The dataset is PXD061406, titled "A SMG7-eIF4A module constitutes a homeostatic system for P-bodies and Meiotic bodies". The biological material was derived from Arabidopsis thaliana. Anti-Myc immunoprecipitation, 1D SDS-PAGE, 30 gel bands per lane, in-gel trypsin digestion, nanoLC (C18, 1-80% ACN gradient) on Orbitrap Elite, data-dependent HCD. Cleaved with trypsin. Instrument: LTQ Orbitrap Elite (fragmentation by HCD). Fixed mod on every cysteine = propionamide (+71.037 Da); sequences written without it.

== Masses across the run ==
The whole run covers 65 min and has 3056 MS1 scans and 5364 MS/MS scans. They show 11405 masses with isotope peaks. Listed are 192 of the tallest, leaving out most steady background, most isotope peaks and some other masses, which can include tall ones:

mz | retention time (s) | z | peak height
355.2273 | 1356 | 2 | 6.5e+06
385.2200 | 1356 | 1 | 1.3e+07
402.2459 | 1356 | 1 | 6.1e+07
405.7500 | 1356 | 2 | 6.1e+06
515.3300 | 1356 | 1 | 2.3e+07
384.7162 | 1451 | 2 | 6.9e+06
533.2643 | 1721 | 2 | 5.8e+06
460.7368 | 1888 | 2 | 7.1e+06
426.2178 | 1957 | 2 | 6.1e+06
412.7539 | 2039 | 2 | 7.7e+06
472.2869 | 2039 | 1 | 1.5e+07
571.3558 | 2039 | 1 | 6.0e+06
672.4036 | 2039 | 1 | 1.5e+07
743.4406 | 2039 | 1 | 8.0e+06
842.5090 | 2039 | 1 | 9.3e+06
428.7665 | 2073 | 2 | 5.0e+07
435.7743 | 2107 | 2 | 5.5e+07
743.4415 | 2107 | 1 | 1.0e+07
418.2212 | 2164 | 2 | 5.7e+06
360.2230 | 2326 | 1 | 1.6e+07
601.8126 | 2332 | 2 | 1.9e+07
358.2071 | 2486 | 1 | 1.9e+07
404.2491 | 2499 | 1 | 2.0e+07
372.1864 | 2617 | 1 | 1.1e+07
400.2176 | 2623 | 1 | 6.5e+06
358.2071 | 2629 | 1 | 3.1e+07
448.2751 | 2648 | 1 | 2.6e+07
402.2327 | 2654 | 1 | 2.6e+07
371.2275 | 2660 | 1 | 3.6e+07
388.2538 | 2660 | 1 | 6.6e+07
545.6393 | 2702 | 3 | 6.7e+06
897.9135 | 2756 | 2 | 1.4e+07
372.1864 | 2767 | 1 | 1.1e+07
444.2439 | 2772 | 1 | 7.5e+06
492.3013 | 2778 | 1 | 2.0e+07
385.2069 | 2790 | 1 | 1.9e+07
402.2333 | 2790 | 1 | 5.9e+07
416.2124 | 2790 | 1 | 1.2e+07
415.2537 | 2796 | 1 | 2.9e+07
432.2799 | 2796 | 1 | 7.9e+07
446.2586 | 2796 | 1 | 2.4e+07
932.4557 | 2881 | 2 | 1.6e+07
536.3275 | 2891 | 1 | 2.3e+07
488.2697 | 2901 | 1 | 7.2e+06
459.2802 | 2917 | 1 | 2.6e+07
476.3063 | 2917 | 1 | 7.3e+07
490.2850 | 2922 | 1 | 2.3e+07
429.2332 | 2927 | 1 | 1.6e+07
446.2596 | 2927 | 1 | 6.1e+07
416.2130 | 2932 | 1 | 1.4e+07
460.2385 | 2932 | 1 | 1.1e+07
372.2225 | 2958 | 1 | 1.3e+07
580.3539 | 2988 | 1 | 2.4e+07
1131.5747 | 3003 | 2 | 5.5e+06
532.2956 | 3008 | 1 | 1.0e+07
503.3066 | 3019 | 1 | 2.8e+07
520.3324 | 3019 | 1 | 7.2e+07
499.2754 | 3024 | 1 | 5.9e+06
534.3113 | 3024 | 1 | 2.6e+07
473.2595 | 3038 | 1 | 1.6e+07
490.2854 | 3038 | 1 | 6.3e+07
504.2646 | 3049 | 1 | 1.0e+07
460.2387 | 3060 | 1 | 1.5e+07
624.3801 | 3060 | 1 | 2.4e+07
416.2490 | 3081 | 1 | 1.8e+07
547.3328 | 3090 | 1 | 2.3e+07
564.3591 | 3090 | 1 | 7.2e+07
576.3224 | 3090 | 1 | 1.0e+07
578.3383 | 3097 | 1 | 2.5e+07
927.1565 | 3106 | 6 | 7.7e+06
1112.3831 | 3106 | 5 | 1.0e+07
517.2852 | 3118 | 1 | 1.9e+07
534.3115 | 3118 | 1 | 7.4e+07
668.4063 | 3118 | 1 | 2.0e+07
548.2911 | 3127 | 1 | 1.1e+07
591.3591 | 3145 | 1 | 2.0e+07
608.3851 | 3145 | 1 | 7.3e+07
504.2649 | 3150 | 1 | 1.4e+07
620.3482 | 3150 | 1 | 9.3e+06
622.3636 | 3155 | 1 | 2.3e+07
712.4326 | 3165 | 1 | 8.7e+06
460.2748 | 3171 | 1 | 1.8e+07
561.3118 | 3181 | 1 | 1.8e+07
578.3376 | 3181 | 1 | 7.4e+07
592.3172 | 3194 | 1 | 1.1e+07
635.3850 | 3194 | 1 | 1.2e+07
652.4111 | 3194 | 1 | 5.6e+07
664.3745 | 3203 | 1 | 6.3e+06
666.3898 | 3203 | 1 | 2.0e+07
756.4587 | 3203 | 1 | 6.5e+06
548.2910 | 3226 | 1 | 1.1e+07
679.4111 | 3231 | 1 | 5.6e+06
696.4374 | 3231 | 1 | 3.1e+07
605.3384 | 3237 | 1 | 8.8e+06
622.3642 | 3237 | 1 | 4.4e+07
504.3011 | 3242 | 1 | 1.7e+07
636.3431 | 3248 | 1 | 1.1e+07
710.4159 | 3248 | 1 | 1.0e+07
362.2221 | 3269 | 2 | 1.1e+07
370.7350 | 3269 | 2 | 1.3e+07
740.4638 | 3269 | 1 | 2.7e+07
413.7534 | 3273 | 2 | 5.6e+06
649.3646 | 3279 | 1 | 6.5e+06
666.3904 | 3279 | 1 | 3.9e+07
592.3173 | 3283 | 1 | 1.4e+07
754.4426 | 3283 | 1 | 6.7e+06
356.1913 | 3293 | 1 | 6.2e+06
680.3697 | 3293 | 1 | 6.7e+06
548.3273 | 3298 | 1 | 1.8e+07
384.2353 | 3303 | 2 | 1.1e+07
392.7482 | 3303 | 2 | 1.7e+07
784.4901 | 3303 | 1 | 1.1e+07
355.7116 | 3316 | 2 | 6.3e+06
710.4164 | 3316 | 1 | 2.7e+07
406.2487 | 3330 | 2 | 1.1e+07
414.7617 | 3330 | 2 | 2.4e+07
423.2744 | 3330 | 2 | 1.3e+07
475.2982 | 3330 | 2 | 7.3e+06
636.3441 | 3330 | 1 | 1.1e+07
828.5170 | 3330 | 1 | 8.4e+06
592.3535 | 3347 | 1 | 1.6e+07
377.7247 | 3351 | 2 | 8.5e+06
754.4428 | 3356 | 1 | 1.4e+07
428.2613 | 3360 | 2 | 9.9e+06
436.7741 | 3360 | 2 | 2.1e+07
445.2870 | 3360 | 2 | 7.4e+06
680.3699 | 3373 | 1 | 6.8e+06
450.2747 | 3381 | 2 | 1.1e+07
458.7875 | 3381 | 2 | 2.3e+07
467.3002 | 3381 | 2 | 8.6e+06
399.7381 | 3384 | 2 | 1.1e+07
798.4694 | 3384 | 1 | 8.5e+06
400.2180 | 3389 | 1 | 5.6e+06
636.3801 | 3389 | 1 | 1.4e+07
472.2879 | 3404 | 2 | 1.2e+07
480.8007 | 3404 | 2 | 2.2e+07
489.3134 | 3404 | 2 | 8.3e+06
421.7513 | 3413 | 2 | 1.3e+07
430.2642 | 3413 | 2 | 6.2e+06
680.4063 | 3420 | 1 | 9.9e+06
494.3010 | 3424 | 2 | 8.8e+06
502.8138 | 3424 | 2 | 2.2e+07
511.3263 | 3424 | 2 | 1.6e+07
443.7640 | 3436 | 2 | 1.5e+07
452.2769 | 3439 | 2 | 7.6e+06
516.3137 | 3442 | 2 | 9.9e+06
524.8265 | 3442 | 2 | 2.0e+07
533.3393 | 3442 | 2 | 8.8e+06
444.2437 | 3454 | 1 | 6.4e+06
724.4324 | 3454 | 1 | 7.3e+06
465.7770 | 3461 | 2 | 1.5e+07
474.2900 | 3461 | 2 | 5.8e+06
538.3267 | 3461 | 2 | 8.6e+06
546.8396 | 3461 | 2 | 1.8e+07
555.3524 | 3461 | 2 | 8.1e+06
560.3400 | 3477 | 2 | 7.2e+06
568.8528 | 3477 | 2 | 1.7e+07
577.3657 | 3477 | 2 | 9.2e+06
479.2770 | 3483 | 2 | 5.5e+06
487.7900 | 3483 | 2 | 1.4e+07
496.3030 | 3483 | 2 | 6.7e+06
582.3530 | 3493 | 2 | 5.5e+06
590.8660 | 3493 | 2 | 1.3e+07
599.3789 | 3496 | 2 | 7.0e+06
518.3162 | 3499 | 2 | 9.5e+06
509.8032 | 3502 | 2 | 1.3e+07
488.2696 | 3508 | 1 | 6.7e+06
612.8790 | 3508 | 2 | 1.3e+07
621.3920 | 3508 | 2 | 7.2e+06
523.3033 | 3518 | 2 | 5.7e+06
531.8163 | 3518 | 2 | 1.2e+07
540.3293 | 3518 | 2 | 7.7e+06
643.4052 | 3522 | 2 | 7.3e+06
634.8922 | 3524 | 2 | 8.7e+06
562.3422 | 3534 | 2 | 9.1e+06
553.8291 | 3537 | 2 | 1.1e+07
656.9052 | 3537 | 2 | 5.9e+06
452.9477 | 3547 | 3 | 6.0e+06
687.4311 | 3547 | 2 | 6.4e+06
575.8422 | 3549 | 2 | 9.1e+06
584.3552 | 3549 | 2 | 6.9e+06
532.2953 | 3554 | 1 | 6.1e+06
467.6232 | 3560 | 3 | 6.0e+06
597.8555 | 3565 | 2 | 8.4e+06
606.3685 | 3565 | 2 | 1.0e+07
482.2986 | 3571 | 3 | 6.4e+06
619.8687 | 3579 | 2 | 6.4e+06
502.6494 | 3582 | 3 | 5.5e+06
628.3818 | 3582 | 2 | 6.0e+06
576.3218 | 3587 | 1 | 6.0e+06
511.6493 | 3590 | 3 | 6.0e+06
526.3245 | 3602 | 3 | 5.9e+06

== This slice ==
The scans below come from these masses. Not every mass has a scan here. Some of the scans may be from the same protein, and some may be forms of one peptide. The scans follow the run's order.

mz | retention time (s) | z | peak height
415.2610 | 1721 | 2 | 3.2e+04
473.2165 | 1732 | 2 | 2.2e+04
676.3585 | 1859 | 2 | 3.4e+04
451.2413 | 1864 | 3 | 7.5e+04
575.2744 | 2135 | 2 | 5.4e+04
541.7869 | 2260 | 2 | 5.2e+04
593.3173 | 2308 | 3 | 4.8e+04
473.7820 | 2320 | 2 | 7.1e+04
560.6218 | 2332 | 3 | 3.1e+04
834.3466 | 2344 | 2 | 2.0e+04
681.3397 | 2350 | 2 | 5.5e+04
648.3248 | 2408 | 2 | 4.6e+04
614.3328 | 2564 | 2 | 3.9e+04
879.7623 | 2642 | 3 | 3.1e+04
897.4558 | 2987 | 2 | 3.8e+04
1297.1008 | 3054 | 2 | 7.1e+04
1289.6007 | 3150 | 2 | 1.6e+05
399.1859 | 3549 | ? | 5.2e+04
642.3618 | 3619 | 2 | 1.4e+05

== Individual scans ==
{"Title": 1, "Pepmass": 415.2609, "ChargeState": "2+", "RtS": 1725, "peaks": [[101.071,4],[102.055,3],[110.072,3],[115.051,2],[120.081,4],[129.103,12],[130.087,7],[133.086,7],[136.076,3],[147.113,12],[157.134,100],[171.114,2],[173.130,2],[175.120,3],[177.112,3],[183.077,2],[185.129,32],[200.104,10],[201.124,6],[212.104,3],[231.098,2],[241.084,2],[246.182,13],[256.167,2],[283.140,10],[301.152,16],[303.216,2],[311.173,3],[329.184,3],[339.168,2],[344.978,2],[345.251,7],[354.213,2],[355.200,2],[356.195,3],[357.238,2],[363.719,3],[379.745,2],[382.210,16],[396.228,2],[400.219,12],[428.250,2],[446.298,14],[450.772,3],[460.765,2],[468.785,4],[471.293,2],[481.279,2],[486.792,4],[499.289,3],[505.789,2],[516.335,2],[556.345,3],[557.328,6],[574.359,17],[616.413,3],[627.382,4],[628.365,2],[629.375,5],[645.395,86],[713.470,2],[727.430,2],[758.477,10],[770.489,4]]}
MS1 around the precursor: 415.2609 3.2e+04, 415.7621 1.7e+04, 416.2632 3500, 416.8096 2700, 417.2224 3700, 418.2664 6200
Top candidate: ALAQTVVK 99%
Source protein: RAN GTPase-activating protein 1 (RANGAP1, Q9LE82)
Marked peaks:
- 101.07: imm Q
- 129.10: y1-18
- 130.09: y1-17
- 147.11: y1
- 157.13: a2
- 173.13: int. TV-28
- 185.13: b2
- 200.10: int. AQ
- 201.12: int. TV
- 246.18: y2
- 256.17: b3
- 283.14: int. AQT-18
- 301.15: int. AQT
- 311.17: int. QTV-18
- 329.18: int. QTV
- 345.25: y3
- 379.75: y7^2
- 400.22: int. AQTV
- 428.25: int. QTVV
- 446.30: y4
- 556.35: y5-18
- 557.33: y5-17
- 574.36: y5
- 627.38: y6-18
- 628.37: y6-17
- 645.40: y6
- 758.48: y7

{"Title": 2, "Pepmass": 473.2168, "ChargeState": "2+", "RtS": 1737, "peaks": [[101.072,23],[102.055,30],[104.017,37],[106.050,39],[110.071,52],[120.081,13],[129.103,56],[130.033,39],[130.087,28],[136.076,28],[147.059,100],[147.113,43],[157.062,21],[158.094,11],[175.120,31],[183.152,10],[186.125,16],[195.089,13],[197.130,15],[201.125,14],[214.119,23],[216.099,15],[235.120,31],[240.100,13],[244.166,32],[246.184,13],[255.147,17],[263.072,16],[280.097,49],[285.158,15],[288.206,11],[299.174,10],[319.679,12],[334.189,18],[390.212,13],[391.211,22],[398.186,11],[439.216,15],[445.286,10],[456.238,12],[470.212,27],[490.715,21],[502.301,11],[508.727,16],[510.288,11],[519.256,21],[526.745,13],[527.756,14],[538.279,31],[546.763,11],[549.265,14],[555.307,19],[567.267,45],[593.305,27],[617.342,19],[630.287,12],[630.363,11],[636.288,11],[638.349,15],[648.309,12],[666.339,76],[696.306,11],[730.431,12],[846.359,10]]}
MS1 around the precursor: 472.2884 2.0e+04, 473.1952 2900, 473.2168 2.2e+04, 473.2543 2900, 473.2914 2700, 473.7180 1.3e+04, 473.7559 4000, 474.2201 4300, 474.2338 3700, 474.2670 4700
Top candidate: VPHGFQCS 99%
Source protein: At2g45180 (At2g45180, Q42044)
Marked peaks:
- 101.07: imm Q
- 106.05: y1
- 110.07: imm H
- 120.08: imm F
- 197.13: b2
- 280.10: y2
- 334.19: b3
- 391.21: b4
- 510.29: a5
- 538.28: b5
- 567.27: int. PHGFQ
- 666.34: b6
- 846.36: y7

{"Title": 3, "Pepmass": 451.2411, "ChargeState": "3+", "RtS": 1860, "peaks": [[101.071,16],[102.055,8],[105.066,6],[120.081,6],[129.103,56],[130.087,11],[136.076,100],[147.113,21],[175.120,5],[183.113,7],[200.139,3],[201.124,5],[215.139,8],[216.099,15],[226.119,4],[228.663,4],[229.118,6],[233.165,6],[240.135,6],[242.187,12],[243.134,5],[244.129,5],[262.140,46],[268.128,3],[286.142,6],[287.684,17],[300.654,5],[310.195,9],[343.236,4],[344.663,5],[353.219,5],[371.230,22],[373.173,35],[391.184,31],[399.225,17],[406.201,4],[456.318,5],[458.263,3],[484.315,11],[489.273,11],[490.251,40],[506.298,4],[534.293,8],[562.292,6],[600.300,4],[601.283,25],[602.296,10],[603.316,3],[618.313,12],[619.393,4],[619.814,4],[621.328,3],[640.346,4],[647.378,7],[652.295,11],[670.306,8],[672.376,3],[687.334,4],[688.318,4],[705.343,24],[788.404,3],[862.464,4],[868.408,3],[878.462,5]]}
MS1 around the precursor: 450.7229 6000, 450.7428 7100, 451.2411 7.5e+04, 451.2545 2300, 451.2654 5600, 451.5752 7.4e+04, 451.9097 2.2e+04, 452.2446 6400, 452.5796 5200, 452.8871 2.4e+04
Top candidate: LKELYSQVEDK 99%
Source protein: Magnesium-chelatase subunit ChlH, chloroplastic (CHLH, Q9FNB0)
Marked peaks:
- 101.07: imm Q
- 102.06: imm E
- 129.10: y1-18
- 130.09: y1-17
- 136.08: imm Y
- 147.11: y1
- 201.12: int. VE-28
- 215.14: int. EL-28
- 216.10: int. SQ
- 229.12: int. VE
- 242.19: b2
- 243.13: int. EL
- 244.13: y2-18
- 262.14: y2
- 300.65: y5-18^2
- 343.24: a3
- 344.66: y6-17^2
- 353.22: b3-18
- 371.23: b3
- 373.17: y3-18
- 391.18: y3
- 406.20: int. ELY
- 456.32: a4
- 484.32: b4
- 490.25: y4
- 534.29: int. KELY
- 600.30: y5-18
- 601.28: y5-17
- 618.31: y5
- 619.81: y10^2
- 647.38: b5
- 687.33: y6-18
- 688.32: y6-17
- 705.34: y6
- 862.46: b7
- 868.41: y7

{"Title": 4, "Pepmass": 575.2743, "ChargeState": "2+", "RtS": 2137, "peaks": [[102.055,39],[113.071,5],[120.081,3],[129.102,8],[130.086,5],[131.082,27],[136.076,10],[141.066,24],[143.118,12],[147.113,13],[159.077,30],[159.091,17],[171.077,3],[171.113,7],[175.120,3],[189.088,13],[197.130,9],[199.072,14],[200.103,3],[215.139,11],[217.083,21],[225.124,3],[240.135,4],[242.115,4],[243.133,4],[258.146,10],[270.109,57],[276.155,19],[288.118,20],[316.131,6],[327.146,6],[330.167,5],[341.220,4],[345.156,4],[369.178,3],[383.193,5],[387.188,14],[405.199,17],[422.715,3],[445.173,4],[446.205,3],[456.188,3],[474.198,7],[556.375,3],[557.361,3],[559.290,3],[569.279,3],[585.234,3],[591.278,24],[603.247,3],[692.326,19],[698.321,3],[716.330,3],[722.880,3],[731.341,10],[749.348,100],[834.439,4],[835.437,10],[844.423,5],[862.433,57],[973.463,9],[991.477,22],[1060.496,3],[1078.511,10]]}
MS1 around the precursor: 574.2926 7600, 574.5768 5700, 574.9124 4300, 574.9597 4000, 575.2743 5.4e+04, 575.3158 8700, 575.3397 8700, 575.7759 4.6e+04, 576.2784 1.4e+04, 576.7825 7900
Top candidate: ASELGTWEEK 99%
Source protein: GTP-binding protein BRASSINAZOLE INSENSITIVE PALE GREEN 2, chloroplastic (BPG2, Q8W4I6)
Marked peaks:
- 102.06: imm E
- 129.10: y1-18
- 130.09: y1-17
- 131.08: a2
- 141.07: b2-18
- 143.12: int. LG-28
- 147.11: y1
- 159.08: b2
- 159.09: imm W
- 171.11: int. LG
- 189.09: int. SE-28
- 199.07: int. SE-18
- 215.14: int. EL-28
- 217.08: int. SE
- 225.12: int. EL-18
- 243.13: int. EL
- 258.15: y2-18
- 270.11: b3-18
- 276.16: y2
- 288.12: b3
- 316.13: int. WE
- 327.15: int. GTW-18
- 330.17: int. SEL
- 345.16: int. GTW
- 383.19: b4-18
- 387.19: y3-18
- 405.20: y3
- 422.72: y7-18^2
- 445.17: int. WEE
- 474.20: int. GTWE
- 591.28: y4
- 692.33: y5
- 731.34: y6-18
- 749.35: y6
- 844.42: y7-18
- 862.43: y7
- 973.46: y8-18
- 991.48: y8
- 1060.50: y9-18
- 1078.51: y9

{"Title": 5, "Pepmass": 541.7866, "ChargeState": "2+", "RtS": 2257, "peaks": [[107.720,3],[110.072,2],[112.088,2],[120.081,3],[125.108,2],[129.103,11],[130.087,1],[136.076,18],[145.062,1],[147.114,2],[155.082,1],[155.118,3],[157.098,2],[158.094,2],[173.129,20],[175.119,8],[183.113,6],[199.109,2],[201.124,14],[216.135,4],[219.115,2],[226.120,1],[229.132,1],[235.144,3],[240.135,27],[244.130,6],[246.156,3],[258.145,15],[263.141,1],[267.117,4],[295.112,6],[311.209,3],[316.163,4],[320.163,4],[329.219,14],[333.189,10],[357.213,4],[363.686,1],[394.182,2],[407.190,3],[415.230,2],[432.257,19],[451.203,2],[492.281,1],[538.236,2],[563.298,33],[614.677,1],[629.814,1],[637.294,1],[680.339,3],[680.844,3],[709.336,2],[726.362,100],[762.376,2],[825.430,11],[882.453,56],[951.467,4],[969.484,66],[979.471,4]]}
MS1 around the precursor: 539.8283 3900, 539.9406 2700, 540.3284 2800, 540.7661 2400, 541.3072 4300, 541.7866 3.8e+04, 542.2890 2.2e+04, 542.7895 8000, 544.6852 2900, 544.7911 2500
Top candidate: LSGVYMVSAR 99%
Source protein: GTP-binding protein BRASSINAZOLE INSENSITIVE PALE GREEN 2, chloroplastic (BPG2, Q8W4I6)
Marked peaks:
- 112.09: imm R-17
- 129.10: int. GV-28
- 136.08: imm Y
- 145.06: int. SG
- 157.10: int. GV
- 158.09: y1-17
- 173.13: a2
- 175.12: y1
- 183.11: b2-18
- 201.12: b2
- 226.12: int. SGV-18
- 229.13: y2-17
- 235.14: int. VY-28
- 240.14: b3-18
- 244.13: int. SGV
- 246.16: y2
- 258.15: b3
- 263.14: int. VY
- 267.12: int. YM-28
- 295.11: int. YM
- 316.16: y3-17
- 320.16: int. GVY
- 329.22: a4
- 333.19: y3
- 357.21: b4
- 363.69: y6^2
- 394.18: int. VYM
- 407.19: int. SGVY
- 415.23: y4-17
- 432.26: y4
- 451.20: int. GVYM
- 563.30: y5
- 709.34: y6-17
- 726.36: y6
- 825.43: y7
- 882.45: y8
- 951.47: y9-18
- 969.48: y9

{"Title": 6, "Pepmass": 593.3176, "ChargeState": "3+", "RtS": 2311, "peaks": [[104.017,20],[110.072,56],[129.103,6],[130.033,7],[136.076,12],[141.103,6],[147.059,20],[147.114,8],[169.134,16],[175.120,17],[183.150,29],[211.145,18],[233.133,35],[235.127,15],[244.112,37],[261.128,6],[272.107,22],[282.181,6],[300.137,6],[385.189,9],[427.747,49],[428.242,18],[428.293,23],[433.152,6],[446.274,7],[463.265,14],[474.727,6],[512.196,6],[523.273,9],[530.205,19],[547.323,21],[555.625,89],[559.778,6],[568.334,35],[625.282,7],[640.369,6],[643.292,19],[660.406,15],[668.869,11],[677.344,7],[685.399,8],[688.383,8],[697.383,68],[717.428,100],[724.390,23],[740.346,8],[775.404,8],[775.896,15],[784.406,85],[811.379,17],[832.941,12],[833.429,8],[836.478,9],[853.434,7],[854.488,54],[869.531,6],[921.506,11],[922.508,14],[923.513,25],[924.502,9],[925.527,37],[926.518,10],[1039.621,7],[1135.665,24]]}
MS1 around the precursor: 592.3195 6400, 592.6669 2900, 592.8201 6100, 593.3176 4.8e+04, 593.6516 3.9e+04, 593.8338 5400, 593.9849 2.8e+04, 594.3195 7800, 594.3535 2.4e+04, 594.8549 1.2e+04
Top candidate: LPCGGGSPLAHGLTTAVR 99%
Source protein: Magnesium-chelatase subunit ChlD, chloroplastic (CHLD, Q9SJE1)
Marked peaks:
- 110.07: imm H
- 175.12: y1
- 183.15: a2
- 211.15: b2
- 244.11: int. PC-28
- 272.11: int. PC
- 282.18: int. PLA
- 385.19: b3
- 427.75: y8^2
- 446.27: y4
- 463.27: y9^2
- 523.27: y16^3
- 530.21: int. PCGGGS
- 547.32: y5
- 555.63: y17^3
- 559.78: b12^2
- 568.33: y11^2
- 625.28: b7-18
- 640.37: y13^2
- 643.29: b7
- 660.41: y6
- 668.87: y14^2
- 688.38: y15-18^2
- 697.38: y15^2
- 717.43: y7
- 740.35: b8
- 775.40: y16-18^2
- 775.90: y16-17^2
- 784.41: y16^2
- 832.94: y17^2
- 836.48: y8-18
- 853.43: b9
- 854.49: y8
- 925.53: y9
- 1135.67: y11

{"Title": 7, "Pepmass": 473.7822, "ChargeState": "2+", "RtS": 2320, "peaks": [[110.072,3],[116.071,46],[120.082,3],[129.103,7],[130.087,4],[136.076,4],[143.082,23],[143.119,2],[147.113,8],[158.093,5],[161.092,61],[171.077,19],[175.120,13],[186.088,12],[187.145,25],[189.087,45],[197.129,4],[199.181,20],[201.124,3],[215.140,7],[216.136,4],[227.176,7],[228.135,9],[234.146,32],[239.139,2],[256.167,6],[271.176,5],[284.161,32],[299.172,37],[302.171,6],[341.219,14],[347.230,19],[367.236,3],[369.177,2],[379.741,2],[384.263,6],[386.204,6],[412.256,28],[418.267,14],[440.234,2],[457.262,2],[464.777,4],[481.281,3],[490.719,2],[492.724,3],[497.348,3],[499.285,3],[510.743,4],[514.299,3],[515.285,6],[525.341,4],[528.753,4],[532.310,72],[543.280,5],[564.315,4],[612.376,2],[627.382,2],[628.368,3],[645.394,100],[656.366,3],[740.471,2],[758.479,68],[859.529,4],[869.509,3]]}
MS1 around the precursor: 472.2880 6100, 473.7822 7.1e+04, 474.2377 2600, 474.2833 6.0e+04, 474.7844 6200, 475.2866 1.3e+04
Top candidate: STLINALSK 99%
Source protein: GTP-binding protein BRASSINAZOLE INSENSITIVE PALE GREEN 2, chloroplastic (BPG2, Q8W4I6)
Marked peaks:
- 129.10: y1-18
- 130.09: y1-17
- 147.11: y1
- 158.09: int. NA-28
- 161.09: a2
- 171.08: b2-18
- 186.09: int. NA
- 187.15: int. TL-28
- 189.09: b2
- 197.13: int. TL-18
- 199.18: int. LI-28
- 201.12: y4-17^2
- 215.14: int. TL
- 216.14: y2-18
- 227.18: int. LI
- 228.14: int. IN
- 234.15: y2
- 284.16: b3-18
- 299.17: int. INA
- 302.17: b3
- 341.22: int. LIN
- 347.23: y3
- 379.74: y7^2
- 386.20: int. NALS
- 412.26: int. LINA
- 418.27: y4
- 464.78: precursor-18^2
- 514.30: y5-18
- 515.29: y5-17
- 532.31: y5
- 627.38: y6-18
- 628.37: y6-17
- 645.39: y6
- 740.47: y7-18
- 758.48: y7
- 859.53: y8

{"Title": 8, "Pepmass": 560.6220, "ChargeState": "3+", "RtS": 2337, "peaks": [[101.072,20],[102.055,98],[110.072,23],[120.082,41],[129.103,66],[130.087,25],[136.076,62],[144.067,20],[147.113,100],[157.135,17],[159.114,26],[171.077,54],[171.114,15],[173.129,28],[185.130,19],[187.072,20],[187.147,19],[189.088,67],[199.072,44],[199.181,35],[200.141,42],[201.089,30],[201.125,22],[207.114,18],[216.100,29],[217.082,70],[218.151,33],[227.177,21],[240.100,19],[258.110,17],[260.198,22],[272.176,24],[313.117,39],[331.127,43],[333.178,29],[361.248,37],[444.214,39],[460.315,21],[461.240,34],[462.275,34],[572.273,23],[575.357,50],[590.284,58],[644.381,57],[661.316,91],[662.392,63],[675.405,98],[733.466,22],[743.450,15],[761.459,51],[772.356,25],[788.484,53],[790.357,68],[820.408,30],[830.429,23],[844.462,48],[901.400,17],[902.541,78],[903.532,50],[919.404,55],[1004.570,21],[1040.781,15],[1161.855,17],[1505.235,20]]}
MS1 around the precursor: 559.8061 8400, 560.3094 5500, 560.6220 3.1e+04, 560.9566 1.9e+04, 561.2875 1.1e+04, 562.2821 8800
Top candidate: KYGLLSVEEAEQDAK 99%
Source protein: RAN GTPase-activating protein 1 (RANGAP1, Q9LE82)
Marked peaks:
- 101.07: imm Q
- 102.06: imm E
- 129.10: y1-18
- 130.09: y1-17
- 136.08: imm Y
- 147.11: y1
- 200.14: y2-18
- 201.13: y2-17
- 218.15: y2
- 333.18: y3
- 444.21: y4-17
- 461.24: y4
- 462.28: b4
- 572.27: y5-18
- 575.36: b5
- 590.28: y5
- 644.38: b6-18
- 661.32: y6
- 662.39: b6
- 733.47: a7
- 743.45: b7-18
- 761.46: b7
- 772.36: y7-18
- 790.36: y7
- 901.40: y8-18
- 919.40: y8

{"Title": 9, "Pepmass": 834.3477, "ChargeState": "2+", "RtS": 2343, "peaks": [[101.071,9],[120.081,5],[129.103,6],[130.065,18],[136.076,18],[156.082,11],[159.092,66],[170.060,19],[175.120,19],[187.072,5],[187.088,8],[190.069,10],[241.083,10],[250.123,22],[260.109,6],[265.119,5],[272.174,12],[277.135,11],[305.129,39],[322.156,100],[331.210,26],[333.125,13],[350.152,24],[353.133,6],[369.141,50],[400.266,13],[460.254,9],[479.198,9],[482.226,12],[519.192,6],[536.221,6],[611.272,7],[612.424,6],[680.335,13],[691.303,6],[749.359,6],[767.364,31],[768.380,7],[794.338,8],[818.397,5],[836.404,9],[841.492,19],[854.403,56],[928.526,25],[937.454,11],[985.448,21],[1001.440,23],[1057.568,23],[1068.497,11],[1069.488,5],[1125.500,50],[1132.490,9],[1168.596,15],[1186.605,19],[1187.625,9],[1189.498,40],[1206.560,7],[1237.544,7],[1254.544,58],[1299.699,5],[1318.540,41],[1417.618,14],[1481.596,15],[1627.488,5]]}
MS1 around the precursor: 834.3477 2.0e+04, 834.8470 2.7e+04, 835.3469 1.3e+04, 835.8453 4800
Top candidate: WYEGMM[Oxidation]SSGYEGVR 70%; WYEGM[Oxidation]MSSGYEGVR 25%
Source protein: Magnesium-chelatase subunit ChlH, chloroplastic (CHLH, Q9FNB0)
Marked peaks for the first candidate:
- 136.08: imm Y
- 159.09: imm W
- 175.12: y1
- 187.07: int. EG
- 322.16: a2
- 331.21: y3
- 350.15: b2
- 460.25: y4
- 479.20: b3
- 536.22: b4
- 680.34: y6
- 749.36: y7-18
- 767.36: y7
- 836.40: y8-18
- 854.40: y8
- 1001.44: y9
- 1125.50: y11-64
- 1132.49: y10
- 1189.50: y11
- 1254.54: y12-64
- 1318.54: y12
- 1417.62: y13-64
- 1481.60: y13

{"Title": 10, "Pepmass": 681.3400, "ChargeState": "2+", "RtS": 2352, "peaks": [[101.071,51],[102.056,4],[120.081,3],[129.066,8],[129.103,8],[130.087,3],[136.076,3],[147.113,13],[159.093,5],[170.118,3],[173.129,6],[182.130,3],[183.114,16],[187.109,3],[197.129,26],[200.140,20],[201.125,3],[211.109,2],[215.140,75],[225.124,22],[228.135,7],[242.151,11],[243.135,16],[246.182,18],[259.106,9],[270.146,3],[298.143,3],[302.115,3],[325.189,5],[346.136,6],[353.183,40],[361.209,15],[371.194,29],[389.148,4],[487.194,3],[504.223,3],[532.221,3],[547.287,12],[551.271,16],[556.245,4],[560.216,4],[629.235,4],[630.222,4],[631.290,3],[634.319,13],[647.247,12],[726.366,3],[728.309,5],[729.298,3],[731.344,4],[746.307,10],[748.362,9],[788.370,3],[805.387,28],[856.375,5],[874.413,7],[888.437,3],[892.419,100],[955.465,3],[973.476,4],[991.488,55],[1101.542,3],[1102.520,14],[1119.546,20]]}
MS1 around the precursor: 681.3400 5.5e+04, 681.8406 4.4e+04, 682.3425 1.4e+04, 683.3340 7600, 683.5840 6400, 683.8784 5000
Top candidate: EIQVSGNSWDVK 99%
Source protein: GTP-binding protein BRASSINAZOLE INSENSITIVE PALE GREEN 2, chloroplastic (BPG2, Q8W4I6)
Marked peaks:
- 101.07: imm Q
- 102.06: a1
- 129.10: y1-18
- 130.09: y1-17
- 147.11: y1
- 159.09: imm W
- 187.11: int. VS
- 200.14: int. QV-28
- 215.14: a2
- 225.12: b2-18
- 228.14: int. QV
- 242.15: int. IQ
- 243.14: b2
- 246.18: y2
- 259.11: int. SGN
- 302.12: int. WD
- 346.14: int. SGNS
- 353.18: b3-18
- 361.21: y3
- 371.19: b3
- 389.15: int. SWD
- 547.29: y4
- 551.27: y10-18^2
- 634.32: y5
- 731.34: y6-17
- 748.36: y6
- 805.39: y7
- 874.41: y8-18
- 892.42: y8
- 973.48: y9-18
- 991.49: y9
- 1101.54: y10-18
- 1102.52: y10-17
- 1119.55: y10

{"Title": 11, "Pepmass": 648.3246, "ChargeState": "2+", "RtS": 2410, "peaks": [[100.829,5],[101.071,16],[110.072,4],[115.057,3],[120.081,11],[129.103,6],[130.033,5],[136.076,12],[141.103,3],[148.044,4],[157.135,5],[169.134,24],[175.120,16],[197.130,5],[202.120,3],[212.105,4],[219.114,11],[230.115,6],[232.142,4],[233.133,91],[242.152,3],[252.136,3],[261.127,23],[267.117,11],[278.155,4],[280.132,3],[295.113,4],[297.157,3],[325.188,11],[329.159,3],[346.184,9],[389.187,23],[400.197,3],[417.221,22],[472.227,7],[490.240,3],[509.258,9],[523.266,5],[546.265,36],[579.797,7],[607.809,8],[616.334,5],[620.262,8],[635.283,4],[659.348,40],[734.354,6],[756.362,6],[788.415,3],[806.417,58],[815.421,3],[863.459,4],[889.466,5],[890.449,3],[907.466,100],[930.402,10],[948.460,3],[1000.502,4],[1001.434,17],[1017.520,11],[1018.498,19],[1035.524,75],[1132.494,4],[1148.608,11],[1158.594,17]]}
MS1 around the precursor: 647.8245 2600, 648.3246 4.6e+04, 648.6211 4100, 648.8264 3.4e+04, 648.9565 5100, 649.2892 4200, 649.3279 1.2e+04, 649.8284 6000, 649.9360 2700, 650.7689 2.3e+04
Top candidate: M[Oxidation]LQTFLEANGR 99%
Source protein: Magnesium-chelatase subunit ChlH, chloroplastic (CHLH, Q9FNB0)
Marked peaks:
- 101.07: imm Q
- 120.08: imm F
- 175.12: y1
- 197.13: b2-64
- 202.12: int. QT-28
- 212.11: int. QT-18
- 230.12: int. QT
- 232.14: y2
- 233.13: a2
- 242.15: int. LQ
- 261.13: b2
- 325.19: b3-64
- 329.16: y3-17
- 346.18: y3
- 389.19: b3
- 400.20: y4-17
- 417.22: y4
- 472.23: b4-18
- 490.24: b4
- 509.26: y9-18^2
- 546.27: y5
- 659.35: y6
- 788.42: y7-18
- 806.42: y7
- 907.47: y8
- 1017.52: y9-18
- 1018.50: y9-17
- 1035.52: y9
- 1148.61: y10

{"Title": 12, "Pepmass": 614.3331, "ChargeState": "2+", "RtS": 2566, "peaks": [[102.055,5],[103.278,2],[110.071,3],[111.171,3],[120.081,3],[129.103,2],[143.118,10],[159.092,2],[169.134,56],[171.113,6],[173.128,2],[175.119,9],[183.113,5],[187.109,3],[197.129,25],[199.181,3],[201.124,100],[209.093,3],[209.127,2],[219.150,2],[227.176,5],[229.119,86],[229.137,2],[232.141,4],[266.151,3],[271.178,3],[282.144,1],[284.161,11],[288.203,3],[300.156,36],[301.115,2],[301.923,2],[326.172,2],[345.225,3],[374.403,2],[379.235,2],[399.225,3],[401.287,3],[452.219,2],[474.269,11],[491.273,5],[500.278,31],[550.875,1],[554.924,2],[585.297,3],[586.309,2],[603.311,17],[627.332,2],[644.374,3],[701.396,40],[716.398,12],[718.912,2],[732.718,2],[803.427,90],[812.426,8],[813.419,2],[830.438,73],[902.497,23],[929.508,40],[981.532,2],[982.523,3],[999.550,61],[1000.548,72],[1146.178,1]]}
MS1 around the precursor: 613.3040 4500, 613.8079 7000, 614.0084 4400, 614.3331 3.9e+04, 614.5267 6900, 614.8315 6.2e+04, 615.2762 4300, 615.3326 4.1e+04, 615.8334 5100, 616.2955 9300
Top candidate: VEPVSLEELGR 99%
Source protein: Magnesium-chelatase subunit ChlH, chloroplastic (CHLH, Q9FNB0)
Marked peaks:
- 102.06: imm E
- 143.12: int. LG-28
- 169.13: int. PV-28
- 171.11: int. LG
- 175.12: y1
- 187.11: int. VS
- 197.13: int. PV
- 201.12: a2
- 229.12: b2
- 232.14: y2
- 266.15: int. PVS-18
- 282.14: int. ELG-18
- 284.16: int. PVS
- 300.16: int. ELG
- 326.17: b3
- 345.23: y3
- 474.27: y4
- 491.27: y9-18^2
- 500.28: y9^2
- 585.30: y5-18
- 603.31: y5
- 716.40: y6
- 803.43: y7
- 902.50: y8
- 981.53: y9-18
- 982.52: y9-17
- 999.55: y9
- 1000.55: y9 isotope

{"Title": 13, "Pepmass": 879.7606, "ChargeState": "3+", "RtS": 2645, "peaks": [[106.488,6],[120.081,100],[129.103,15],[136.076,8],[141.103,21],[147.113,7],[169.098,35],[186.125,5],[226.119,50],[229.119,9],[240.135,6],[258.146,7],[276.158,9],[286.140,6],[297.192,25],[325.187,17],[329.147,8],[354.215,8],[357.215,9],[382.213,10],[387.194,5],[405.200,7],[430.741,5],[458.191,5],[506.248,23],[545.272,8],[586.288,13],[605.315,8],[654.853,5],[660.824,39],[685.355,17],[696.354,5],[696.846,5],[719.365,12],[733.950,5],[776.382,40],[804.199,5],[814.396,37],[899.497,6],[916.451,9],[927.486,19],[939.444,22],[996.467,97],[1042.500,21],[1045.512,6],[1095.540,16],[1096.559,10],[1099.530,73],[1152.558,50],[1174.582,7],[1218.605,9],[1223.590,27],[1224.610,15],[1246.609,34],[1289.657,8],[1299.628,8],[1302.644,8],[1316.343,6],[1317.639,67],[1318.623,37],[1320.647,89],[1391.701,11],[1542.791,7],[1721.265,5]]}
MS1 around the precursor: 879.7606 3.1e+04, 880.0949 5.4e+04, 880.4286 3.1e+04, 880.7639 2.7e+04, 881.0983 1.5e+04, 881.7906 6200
Top candidate: KEVNDVELDGFAPAGVGYGNVTEEK 99%
Source protein: GTP-binding protein BRASSINAZOLE INSENSITIVE PALE GREEN 2, chloroplastic (BPG2, Q8W4I6)
Marked peaks:
- 120.08: imm F
- 129.10: y1-18
- 136.08: imm Y
- 141.10: int. AP-28
- 147.11: y1
- 169.10: int. AP
- 226.12: int. PAG
- 229.12: int. EV
- 240.14: b2-18
- 258.15: b2
- 276.16: y2
- 286.14: int. LDG
- 325.19: int. PAGV
- 329.15: int. VND
- 357.22: b3
- 382.21: int. PAGVG
- 387.19: y3-18
- 405.20: y3
- 458.19: int. EVND
- 506.25: y4
- 545.27: int. PAGVGY
- 586.29: b5
- 605.32: y5
- 660.82: y13^2
- 685.36: b6
- 696.35: y14^2
- 719.37: y6
- 776.38: y7
- 814.40: b7
- 927.49: b8
- 939.44: y8
- 996.47: y9
- 1042.50: b9
- 1095.54: y10
- 1099.53: b10
- 1152.56: y11
- 1218.61: a11
- 1223.59: y12
- 1246.61: b11
- 1299.63: b12-18
- 1302.64: y13-18
- 1317.64: b12
- 1320.65: y13
- 1391.70: y14

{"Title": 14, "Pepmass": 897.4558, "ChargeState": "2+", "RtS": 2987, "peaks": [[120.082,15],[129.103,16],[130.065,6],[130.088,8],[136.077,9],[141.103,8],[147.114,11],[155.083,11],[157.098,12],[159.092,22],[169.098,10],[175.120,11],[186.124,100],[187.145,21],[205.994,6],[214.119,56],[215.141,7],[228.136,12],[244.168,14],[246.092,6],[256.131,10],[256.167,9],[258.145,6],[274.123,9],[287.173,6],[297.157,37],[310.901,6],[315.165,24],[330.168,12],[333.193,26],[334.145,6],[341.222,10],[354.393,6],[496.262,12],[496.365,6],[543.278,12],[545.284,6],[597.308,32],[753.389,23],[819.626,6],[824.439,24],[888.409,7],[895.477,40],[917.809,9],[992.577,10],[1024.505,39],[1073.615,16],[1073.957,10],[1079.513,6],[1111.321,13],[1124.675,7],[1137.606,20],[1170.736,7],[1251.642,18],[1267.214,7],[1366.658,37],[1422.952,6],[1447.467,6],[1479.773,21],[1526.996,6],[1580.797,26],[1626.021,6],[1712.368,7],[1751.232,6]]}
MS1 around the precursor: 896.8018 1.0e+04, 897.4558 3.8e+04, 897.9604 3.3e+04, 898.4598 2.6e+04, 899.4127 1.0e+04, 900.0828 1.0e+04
Top candidate: NVTLDNLEAAGVTYWK 99%
Source protein: Vegetative storage protein 2 (VSP2, O82122)
Marked peaks:
- 129.10: y1-18
- 130.09: y1-17
- 136.08: imm Y
- 147.11: y1
- 157.10: int. GV
- 159.09: imm W
- 186.12: a2
- 187.15: int. TL-28
- 214.12: b2
- 215.14: int. TL
- 228.14: int. NL
- 258.15: int. GVT
- 287.17: a3
- 297.16: b3-18
- 315.17: b3
- 330.17: int. TLD
- 333.19: y2
- 496.26: y3
- 543.28: b5
- 597.31: y4
- 753.39: y6
- 824.44: y7
- 895.48: y8
- 1024.51: y9
- 1137.61: y10
- 1251.64: y11
- 1366.66: y12
- 1479.77: y13
- 1580.80: y14

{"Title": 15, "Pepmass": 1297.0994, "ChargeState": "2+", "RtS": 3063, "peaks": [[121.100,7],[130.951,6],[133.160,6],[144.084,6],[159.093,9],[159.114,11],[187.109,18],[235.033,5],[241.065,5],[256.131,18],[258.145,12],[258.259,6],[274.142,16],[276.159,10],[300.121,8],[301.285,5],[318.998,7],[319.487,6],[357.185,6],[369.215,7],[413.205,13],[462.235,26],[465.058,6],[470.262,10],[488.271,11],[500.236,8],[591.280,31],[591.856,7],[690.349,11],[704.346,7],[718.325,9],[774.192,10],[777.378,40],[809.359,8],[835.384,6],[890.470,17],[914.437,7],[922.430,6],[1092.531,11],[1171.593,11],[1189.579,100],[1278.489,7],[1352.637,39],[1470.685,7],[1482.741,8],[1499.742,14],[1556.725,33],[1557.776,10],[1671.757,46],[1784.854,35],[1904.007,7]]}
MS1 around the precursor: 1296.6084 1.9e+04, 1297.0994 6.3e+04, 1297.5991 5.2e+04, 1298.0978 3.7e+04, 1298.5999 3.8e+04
Top candidate: SVSLTCM[Oxidation]IN[Deamidated]GFYPSDISVEWEK 90%
Marked peaks:
- 159.09: imm W
- 159.11: a2
- 187.11: b2
- 256.13: b3-18
- 258.15: y2-18
- 274.14: b3
- 276.16: y2
- 300.12: int. PSD
- 369.22: b4-18
- 413.21: int. PSDI
- 462.24: y3
- 470.26: b5-18
- 488.27: b5
- 500.24: int. PSDIS
- 591.28: y4
- 690.35: y5
- 777.38: y6
- 809.36: b7
- 890.47: y7
- 922.43: b8
- 1092.53: y9
- 1189.58: y10
- 1352.64: y11
- 1556.73: y13
- 1671.76: y14
- 1784.85: y15

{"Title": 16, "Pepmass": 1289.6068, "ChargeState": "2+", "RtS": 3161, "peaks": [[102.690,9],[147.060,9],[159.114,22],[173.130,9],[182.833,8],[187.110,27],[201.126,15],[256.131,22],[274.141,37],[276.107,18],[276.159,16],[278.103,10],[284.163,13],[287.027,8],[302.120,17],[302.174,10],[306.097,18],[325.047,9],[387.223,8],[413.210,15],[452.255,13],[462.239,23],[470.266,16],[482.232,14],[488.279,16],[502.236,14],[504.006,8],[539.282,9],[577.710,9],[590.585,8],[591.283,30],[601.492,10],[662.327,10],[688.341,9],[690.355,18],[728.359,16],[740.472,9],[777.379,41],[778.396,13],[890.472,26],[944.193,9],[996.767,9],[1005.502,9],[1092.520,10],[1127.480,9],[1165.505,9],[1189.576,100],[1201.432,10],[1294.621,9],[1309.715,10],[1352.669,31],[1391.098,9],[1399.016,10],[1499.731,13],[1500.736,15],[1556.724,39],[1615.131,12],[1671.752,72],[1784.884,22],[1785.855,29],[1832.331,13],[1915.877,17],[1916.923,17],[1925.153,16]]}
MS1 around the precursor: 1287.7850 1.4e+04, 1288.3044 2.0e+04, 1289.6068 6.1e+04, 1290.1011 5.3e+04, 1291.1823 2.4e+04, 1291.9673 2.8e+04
Top candidate: SVSLTCMIN[Deamidated]GFYPSDISVEWEK selected as M+1 90%
Marked peaks:
- 159.11: a2
- 173.13: int. SL-28
- 187.11: b2
- 201.13: int. SL
- 256.13: b3-18
- 274.14: b3
- 276.16: y2
- 278.10: int. CM-28
- 284.16: int. SLT-18
- 302.17: int. SLT
- 306.10: int. CM
- 387.22: b4
- 413.21: int. PSDI
- 462.24: y3
- 470.27: b5-18
- 488.28: b5
- 502.24: int. SVEW
- 591.28: y4
- 662.33: b6
- 690.36: y5
- 777.38: y6
- 890.47: y7
- 1005.50: y8
- 1092.52: y9
- 1189.58: y10
- 1352.67: y11
- 1499.73: y12
- 1500.74: y12 isotope
- 1556.72: y13
- 1671.75: y14
- 1784.88: y15
- 1915.88: y16

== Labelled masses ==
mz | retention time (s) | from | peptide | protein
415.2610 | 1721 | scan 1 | ALAQTVVK | RANGAP1
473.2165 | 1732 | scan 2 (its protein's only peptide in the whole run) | VPHGFQCS | At2g45180 (Q42044) (rests on one peptide)
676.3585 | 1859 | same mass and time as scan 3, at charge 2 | LKELYSQVEDK | CHLH
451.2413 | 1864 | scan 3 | LKELYSQVEDK | CHLH
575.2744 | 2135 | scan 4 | ASELGTWEEK | BPG2
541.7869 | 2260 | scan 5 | LSGVYMVSAR | BPG2
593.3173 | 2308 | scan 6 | LPCGGGSPLAHGLTTAVR | CHLD
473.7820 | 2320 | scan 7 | STLINALSK | BPG2
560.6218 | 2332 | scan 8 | KYGLLSVEEAEQDAK | RANGAP1
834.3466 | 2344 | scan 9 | WYEGMM[Oxidation]SSGYEGVR (site uncertain) | CHLH
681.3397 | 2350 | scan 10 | EIQVSGNSWDVK | BPG2
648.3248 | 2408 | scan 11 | M[Oxidation]LQTFLEANGR | CHLH
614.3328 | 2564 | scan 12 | VEPVSLEELGR | CHLH
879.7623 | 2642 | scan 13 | KEVNDVELDGFAPAGVGYGNVTEEK | BPG2
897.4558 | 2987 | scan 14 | NVTLDNLEAAGVTYWK | VSP2
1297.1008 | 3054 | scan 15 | SVSLTCM[Oxidation]IN[Deamidated]GFYPSDISVEWEK | -
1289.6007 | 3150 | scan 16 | SVSLTCMIN[Deamidated]GFYPSDISVEWEK selected as M+1 | -
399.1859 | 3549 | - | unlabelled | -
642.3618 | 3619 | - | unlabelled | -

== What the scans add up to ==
- Scans 1 and 8: 2 peptides of RAN GTPase-activating protein 1 (RANGAP1, Q9LE82). These scans cover residues 45-59 and 453-460 of its 535 residues.
- Scans 3, 9, 11 and 12: 4 peptides of Magnesium-chelatase subunit ChlH, chloroplastic (CHLH, Q9FNB0). These scans cover residues 1067-1077, 1277-1290, 1342-1352 and 1365-1375 of its 1381 residues.
- Scans 4, 5, 7, 10 and 13: 5 peptides of GTP-binding protein BRASSINAZOLE INSENSITIVE PALE GREEN 2, chloroplastic (BPG2, Q8W4I6). These scans cover residues 188-212, 364-373, 406-414 and 550-571 of its 660 residues.